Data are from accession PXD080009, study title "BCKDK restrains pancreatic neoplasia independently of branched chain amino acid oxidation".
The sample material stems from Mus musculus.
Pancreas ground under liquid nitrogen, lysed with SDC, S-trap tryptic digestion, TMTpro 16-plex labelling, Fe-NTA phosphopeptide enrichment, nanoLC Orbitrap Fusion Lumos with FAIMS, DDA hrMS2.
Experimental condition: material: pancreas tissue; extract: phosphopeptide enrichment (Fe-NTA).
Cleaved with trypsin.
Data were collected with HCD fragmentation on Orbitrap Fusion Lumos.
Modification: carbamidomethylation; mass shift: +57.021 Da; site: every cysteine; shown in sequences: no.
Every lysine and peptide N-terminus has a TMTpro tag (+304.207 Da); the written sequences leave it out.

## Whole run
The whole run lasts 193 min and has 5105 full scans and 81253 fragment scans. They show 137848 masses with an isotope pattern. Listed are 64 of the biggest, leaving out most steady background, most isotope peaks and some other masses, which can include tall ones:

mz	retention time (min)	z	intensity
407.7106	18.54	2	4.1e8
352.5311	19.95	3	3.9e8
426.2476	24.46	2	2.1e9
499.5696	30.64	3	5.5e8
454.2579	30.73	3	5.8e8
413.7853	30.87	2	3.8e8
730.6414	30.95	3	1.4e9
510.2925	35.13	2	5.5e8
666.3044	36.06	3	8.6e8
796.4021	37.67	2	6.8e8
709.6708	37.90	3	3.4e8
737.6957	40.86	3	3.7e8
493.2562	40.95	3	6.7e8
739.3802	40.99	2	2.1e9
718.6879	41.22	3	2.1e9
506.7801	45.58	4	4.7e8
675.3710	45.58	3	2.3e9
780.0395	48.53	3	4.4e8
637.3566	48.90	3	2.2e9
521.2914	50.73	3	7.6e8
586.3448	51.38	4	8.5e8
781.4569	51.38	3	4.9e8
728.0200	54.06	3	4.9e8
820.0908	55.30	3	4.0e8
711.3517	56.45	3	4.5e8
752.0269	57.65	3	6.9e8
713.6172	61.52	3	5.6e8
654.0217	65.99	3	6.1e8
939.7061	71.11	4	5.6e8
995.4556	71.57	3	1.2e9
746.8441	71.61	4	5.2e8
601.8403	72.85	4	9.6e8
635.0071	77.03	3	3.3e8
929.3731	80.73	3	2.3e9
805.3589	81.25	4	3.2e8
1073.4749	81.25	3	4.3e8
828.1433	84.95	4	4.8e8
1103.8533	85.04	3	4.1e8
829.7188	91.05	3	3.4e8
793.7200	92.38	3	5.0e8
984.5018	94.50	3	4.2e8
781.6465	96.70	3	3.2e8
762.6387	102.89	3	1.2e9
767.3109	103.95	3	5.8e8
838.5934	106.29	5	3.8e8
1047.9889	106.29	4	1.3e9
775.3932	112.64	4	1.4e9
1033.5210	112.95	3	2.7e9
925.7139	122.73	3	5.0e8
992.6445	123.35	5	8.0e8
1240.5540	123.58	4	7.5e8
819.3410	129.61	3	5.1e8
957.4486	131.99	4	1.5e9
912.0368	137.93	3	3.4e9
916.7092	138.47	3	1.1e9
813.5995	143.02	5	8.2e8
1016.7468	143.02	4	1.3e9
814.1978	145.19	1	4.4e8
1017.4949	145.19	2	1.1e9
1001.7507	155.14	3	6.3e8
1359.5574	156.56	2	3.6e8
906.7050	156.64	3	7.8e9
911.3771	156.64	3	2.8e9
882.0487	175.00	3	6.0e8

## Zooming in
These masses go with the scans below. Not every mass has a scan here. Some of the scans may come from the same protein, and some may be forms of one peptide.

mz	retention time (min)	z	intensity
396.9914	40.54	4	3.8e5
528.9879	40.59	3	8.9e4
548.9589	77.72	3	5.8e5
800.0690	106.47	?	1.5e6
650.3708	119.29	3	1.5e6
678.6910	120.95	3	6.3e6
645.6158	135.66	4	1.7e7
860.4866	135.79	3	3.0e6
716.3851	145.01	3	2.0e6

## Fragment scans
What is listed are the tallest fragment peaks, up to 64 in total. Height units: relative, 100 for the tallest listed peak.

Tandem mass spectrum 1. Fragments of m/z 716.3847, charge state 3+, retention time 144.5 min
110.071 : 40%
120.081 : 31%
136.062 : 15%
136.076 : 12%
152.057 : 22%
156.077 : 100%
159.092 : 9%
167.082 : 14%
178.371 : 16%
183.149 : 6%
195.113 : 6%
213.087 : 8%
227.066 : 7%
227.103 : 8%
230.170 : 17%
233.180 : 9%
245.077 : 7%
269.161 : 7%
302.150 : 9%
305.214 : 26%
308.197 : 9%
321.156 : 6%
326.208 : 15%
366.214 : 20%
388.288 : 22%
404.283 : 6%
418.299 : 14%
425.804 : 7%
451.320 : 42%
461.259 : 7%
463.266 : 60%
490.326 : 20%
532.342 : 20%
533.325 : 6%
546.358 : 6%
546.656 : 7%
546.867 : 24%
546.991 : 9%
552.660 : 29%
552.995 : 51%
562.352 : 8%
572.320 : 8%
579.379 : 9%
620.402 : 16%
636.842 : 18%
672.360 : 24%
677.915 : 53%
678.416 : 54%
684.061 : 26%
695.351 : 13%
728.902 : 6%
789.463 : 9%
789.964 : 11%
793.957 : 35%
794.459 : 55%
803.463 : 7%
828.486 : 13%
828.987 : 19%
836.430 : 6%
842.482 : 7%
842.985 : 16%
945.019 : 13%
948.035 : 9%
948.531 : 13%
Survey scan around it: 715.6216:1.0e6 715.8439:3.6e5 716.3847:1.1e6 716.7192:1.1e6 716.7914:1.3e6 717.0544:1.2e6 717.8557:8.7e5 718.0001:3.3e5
Fragment matches: y1+ = 156.08 | y4+ = 463.27 | b8-H3PO4++ isotope = 794.46 | b6++ isotope = 678.42 | b6++ = 677.92 | imm H = 110.07 | b8-H3PO4++ = 793.96 | imm F = 120.08 | tag ion = 305.21 | b4++ = 546.87 | y3+ = 366.21 | b3++ = 490.33 | b5++ = 620.40 | b1+ = 418.30 | y6-H3PO4+ = 695.35 | imm Y = 136.08 | internal PPL = 308.20 | b9-H3PO4++ = 842.48 | b2++ = 425.80 | y2+ = 269.16
Call: LKELFDYS(+79.97)PPLH
Assignment confidence: 0.99
Lower-ranked matches: none

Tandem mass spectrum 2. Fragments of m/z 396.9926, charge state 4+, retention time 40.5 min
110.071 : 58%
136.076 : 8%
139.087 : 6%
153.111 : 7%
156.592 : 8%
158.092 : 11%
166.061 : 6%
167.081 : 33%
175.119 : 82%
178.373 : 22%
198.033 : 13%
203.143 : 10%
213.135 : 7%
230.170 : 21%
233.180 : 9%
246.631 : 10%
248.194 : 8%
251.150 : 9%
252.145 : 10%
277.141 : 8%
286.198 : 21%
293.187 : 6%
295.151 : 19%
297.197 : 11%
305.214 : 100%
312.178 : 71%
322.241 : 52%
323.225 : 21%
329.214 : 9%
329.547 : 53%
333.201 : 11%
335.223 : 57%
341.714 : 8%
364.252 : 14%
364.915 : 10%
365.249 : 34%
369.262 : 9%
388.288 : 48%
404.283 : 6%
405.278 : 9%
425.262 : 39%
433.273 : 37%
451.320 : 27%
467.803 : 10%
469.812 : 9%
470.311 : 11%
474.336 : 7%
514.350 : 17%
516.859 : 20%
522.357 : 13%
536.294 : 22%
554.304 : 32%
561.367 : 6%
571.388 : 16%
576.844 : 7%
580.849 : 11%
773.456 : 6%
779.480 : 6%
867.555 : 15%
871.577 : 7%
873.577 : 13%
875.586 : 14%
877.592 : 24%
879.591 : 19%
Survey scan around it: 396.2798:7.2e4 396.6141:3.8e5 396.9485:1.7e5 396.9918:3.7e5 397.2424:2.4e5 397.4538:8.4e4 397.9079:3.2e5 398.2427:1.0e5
Fragment matches: tag ion = 305.21 | y1+ = 175.12 | y2+ = 312.18 | imm H = 110.07 | y3+ = 425.26 | b1+ = 433.27 | y4+ = 554.30 | y4-H2O+ = 536.29 | y2-NH3+ = 295.15 | y1-NH3+ = 158.09 | b5++ = 580.85 | b3++ = 467.80 | a1+ = 405.28 | y2++ = 156.59 | y3++ = 213.14 | y7++ = 576.84
Call: QKS(-18.01)PEIHR
Assignment confidence: 0.90
Lower-ranked matches: none

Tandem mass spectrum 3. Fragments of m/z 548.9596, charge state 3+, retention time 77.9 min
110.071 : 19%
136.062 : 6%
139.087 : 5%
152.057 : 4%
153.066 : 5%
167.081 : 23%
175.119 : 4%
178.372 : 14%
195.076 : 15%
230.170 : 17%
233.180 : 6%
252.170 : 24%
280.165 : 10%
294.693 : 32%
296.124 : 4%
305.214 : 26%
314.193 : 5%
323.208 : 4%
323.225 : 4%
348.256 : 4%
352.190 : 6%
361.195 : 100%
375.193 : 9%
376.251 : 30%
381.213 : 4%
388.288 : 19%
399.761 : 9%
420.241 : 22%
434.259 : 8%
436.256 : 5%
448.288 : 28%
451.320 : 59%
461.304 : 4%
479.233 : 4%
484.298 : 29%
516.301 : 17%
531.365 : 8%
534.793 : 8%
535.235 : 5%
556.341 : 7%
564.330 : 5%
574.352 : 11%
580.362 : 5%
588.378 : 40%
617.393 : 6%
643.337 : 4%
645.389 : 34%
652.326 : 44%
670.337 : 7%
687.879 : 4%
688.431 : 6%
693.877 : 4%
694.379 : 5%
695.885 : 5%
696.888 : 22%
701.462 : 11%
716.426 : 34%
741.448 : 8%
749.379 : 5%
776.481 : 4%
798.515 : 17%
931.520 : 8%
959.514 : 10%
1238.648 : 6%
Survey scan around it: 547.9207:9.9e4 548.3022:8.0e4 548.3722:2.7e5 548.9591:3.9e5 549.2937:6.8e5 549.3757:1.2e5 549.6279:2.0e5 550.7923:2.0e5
Fragment matches: y1+ = 451.32 | b3-H3PO4+ = 652.33 | y2+ = 588.38 | y2++ = 294.69 | y5++ = 448.29 | tag ion = 305.21 | b1+ = 420.24 | imm H = 110.07 | y4+ = 798.52 | prec-H3PO4+++ = 516.30 | y3+ = 701.46 | b6-H3PO4+ = 959.51 | y4++ = 399.76 | y7-H3PO4++ = 564.33 | b4-H3PO4+ = 749.38
Call: DYS(+79.97)PPLHK
Assignment confidence: 0.99
Lower-ranked matches: none

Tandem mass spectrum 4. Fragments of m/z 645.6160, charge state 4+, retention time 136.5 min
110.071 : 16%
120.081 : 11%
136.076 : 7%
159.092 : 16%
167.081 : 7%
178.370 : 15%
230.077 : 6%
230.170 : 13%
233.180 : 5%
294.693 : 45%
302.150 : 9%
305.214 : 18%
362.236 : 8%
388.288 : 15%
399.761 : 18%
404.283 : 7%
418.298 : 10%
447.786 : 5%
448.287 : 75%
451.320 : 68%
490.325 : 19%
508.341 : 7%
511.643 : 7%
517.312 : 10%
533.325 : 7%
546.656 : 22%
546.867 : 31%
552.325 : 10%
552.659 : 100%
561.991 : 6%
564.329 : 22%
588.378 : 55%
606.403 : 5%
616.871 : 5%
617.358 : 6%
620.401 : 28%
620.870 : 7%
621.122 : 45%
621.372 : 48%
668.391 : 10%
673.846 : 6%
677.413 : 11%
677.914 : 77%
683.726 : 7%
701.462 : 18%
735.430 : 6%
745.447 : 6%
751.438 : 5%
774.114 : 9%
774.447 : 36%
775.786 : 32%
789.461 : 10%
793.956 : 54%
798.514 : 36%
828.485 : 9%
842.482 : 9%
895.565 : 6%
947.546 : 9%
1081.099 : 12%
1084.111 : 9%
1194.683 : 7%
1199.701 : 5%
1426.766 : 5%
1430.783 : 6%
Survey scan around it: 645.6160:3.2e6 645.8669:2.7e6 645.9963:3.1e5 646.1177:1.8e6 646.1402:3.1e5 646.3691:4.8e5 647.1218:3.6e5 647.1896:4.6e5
Compared with scan 1, the neutral mass is about 432.30 Da heavier. Shared peaks include scan 1's b1+, b3++, b4++, b5++ and b6++. Moved by the same mass: that scan's y1+ to 588.38 (y2+ here), y2+ to 701.46 (y3+ here), y3+ to 798.51 (y4+ here), y4+ to 895.57 (y5+ here).
Fragment matches: b6++ = 677.91 | y5++ = 448.29 | y1+ = 451.32 | y2+ = 588.38 | b8-H3PO4++ = 793.96 | prec-H3PO4++++ isotope = 621.37 | prec-H3PO4++++ = 621.12 | y2++ = 294.69 | y4+ = 798.51 | b4++ = 546.87 | b5++ = 620.40 | y7-H3PO4++ = 564.33 | b3++ = 490.33 | tag ion = 305.21 | y4++ = 399.76 | y3+ = 701.46 | imm H = 110.07 | imm F = 120.08 | b1+ = 418.30 | b11-H3PO4++ = 947.55 | b9-H3PO4++ = 842.48 | imm Y = 136.08 | y5+ = 895.57
Call: LKELFDYS(+79.97)PPLHK
Assignment confidence: 0.99
Lower-ranked matches: none

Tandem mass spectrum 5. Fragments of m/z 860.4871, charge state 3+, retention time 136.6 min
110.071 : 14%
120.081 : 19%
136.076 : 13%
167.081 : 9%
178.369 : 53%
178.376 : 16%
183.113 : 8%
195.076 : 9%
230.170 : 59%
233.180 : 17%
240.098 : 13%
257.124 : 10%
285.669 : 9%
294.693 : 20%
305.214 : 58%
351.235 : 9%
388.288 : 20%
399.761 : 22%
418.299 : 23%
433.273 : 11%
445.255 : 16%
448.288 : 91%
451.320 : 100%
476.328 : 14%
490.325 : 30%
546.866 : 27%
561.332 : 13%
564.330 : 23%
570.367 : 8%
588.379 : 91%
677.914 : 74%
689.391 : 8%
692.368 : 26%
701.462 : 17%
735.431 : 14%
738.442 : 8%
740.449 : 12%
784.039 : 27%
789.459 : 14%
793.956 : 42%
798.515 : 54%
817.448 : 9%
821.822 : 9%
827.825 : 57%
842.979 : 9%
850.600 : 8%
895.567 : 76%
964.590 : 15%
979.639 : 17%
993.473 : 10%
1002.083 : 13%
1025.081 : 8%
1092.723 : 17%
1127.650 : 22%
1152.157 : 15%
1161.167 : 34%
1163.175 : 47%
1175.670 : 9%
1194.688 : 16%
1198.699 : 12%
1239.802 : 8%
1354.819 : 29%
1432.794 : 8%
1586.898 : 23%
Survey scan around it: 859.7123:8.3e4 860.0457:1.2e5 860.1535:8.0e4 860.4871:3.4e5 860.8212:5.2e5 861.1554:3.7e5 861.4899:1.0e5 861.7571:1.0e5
Same neutral mass as scan 4, in a different charge state and at about the same time. The peaks in common include that scan's y1+, y2+, y2++, y3+, y4+, y4++, y5+ and y5++.
Fragment matches: y1+ = 451.32 | y5++ = 448.29 | y2+ = 588.38 | y5+ = 895.57 | b6++ = 677.91 | tag ion = 305.21 | prec-H3PO4+++ = 827.83 | y4+ = 798.52 | b8-H3PO4++ = 793.96 | b3++ = 490.33 | b6+ = 1354.82 | b4++ = 546.87 | b1+ = 418.30 | y7-H3PO4++ = 564.33 | b8-H3PO4+ = 1586.90 | y4++ = 399.76 | y7-H3PO4+ = 1127.65 | y2++ = 294.69 | imm F = 120.08 | b3+ = 979.64 | b4+ = 1092.72 | y3+ = 701.46 | internal PPLH = 445.26 | y6-H3PO4+ = 964.59 | imm H = 110.07 | imm Y = 136.08 | y3++ = 351.24 | b2+ = 850.60 | y2-H2O+ = 570.37 | b5+ = 1239.80
Call: LKELFDYS(+79.97)PPLHK
Assignment confidence: 0.99
Lower-ranked matches: none

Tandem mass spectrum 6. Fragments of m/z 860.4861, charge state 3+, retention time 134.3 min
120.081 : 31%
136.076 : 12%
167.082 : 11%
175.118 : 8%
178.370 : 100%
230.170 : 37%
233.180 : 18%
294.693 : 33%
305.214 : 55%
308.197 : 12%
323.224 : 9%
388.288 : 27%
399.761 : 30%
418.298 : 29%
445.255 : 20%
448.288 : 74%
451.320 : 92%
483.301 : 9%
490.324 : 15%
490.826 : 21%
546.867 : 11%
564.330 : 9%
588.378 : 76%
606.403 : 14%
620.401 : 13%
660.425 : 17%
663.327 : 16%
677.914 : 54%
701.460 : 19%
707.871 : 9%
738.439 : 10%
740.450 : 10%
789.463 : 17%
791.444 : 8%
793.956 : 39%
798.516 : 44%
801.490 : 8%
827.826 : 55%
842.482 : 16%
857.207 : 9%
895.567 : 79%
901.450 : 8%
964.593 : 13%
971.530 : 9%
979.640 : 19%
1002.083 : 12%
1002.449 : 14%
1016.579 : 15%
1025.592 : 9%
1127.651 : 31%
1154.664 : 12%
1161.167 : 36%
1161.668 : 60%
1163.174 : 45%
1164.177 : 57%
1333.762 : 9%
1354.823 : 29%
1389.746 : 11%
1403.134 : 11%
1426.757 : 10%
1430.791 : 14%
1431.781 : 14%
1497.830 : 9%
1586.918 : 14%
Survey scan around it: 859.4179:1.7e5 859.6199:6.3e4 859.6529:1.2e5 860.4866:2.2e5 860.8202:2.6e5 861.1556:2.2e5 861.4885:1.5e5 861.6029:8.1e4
Same neutral mass as scan 4, at another charge, but 2 min earlier. Shared peaks include that scan's y1+, y2+, y2++, y3+, y4+, y4++, y5+ and y5++.
Fragment matches: y1+ = 451.32 | y5+ = 895.57 | y2+ = 588.38 | y5++ = 448.29 | prec-H3PO4+++ = 827.83 | tag ion = 305.21 | b6++ = 677.91 | y4+ = 798.52 | b8-H3PO4++ = 793.96 | y2++ = 294.69 | y7-H3PO4+ = 1127.65 | imm F = 120.08 | y4++ = 399.76 | b6+ = 1354.82 | b1+ = 418.30 | internal PPLH = 445.26 | y3+ = 701.46 | b3+ = 979.64 | b9-H3PO4++ = 842.48 | b3++ = 490.32 | b8-H3PO4+ = 1586.92 | y6-H3PO4+ = 964.59 | b5++ = 620.40 | imm Y = 136.08 | internal PPL = 308.20 | y9-H3PO4+ = 1389.75 | b4++ = 546.87 | y7-H3PO4++ = 564.33
Call: LKELFDYS(+79.97)PPLHK
Assignment confidence: 0.99
Lower-ranked matches: none

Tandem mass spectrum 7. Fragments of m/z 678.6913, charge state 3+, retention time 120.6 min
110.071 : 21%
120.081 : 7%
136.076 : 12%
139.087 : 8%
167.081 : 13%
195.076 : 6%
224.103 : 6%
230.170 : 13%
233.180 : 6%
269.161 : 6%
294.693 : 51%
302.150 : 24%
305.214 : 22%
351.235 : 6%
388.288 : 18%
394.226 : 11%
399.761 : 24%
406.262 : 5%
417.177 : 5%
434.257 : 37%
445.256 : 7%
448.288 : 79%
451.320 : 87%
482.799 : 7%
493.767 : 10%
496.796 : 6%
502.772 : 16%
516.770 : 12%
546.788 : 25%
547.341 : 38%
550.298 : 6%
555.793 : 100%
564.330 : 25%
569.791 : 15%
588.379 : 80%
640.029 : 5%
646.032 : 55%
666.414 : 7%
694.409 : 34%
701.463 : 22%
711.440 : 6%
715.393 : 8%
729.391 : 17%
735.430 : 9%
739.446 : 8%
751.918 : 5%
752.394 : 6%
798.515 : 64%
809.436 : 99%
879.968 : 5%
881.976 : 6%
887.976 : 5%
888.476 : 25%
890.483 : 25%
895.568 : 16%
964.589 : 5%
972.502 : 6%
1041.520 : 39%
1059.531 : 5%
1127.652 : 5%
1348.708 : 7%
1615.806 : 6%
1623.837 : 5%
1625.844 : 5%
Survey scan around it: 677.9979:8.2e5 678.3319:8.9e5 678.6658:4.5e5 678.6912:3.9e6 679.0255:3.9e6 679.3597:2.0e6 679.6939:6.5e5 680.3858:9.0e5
Compared with scan 3, this peptide measures about 389.20 Da heavier. Shared peaks include that scan's y1+, y2+, y2++, y3+, y4+, y4++ and y5++. Shifted by that mass: scan 3's b1+ to 809.44 (b4+ here).
Fragment matches: b4+ = 809.44 | y1+ = 451.32 | y2+ = 588.38 | y5++ = 448.29 | y4+ = 798.52 | prec-H3PO4+++ = 646.03 | y2++ = 294.69 | b6-H3PO4+ = 1041.52 | b2+ = 547.34 | b1+ = 434.26 | b3+ = 694.41 | y7-H3PO4++ = 564.33 | y4++ = 399.76 | tag ion = 305.21 | y3+ = 701.46 | imm H = 110.07 | y5+ = 895.57 | imm Y = 136.08 | internal PPLH = 445.26 | a3+ = 666.41 | imm F = 120.08 | b9-H3PO4+ = 1348.71 | y6-H3PO4++ = 482.80 | b5+ = 972.50 | y3++ = 351.24 | y10-H3PO4++ = 751.92 | y6-H3PO4+ = 964.59 | a1+ = 406.26 | y7-H3PO4+ = 1127.65
Call: ELFDYS(+79.97)PPLHK
Assignment confidence: 0.99
Lower-ranked matches: none

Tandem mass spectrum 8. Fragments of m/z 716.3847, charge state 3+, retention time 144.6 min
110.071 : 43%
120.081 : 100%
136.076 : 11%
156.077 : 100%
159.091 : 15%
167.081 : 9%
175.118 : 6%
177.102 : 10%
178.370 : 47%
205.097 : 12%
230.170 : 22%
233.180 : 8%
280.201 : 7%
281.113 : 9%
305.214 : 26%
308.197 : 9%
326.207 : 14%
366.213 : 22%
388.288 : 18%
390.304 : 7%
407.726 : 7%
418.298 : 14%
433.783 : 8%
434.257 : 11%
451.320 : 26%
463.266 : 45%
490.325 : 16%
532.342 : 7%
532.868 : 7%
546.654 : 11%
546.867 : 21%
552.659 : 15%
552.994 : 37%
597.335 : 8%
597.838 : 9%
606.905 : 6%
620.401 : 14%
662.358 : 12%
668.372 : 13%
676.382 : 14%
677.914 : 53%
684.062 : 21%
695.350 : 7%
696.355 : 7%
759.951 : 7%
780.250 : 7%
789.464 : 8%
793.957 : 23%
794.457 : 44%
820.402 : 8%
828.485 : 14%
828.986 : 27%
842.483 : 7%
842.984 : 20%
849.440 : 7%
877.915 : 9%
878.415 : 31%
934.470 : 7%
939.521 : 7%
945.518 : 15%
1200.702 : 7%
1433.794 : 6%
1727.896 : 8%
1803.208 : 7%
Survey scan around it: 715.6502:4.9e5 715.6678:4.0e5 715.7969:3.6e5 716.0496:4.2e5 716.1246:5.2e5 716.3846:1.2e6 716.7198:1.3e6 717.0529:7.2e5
The same precursor as scan 1 and at about the same time. Shared peaks include that scan's b1+, b3++, b4++, b5++, b6++, y1+, y3+ and y4+.
Fragment matches: y1+ = 156.08 | imm F = 120.08 | b6++ = 677.91 | y4+ = 463.27 | imm H = 110.07 | tag ion = 305.21 | b8-H3PO4++ = 793.96 | y3+ = 366.21 | b4++ = 546.87 | b3++ = 490.33 | b1+ = 418.30 | b5++ = 620.40 | imm Y = 136.08 | internal PPL = 308.20 | b9-H3PO4++ = 842.48 | y6-H3PO4+ = 695.35 | a1+ = 390.30
Call: LKELFDYS(+79.97)PPLH
Assignment confidence: 0.99
Lower-ranked matches: none

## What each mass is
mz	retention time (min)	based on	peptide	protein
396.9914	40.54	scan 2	QKS(-18.01)PEIHR	Bclaf1
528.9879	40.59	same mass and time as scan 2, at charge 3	QKS(-18.01)PEIHR	Bclaf1
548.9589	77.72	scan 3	DYS(+79.97)PPLHK	Bclaf1
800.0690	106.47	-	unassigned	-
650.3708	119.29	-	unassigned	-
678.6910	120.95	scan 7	ELFDYS(+79.97)PPLHK	Bclaf1
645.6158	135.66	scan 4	LKELFDYS(+79.97)PPLHK	Bclaf1
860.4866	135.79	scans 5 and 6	LKELFDYS(+79.97)PPLHK	Bclaf1
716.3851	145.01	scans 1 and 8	LKELFDYS(+79.97)PPLH	Bclaf1

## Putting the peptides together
- Scans 1, 2, 3, 4, 5, 6, 7 and 8: 5 peptides of Bcl-2-associated transcription factor 1 (Bclaf1, Q8K019). These scans cover residues 503-515 and 644-651 of its 919 residues.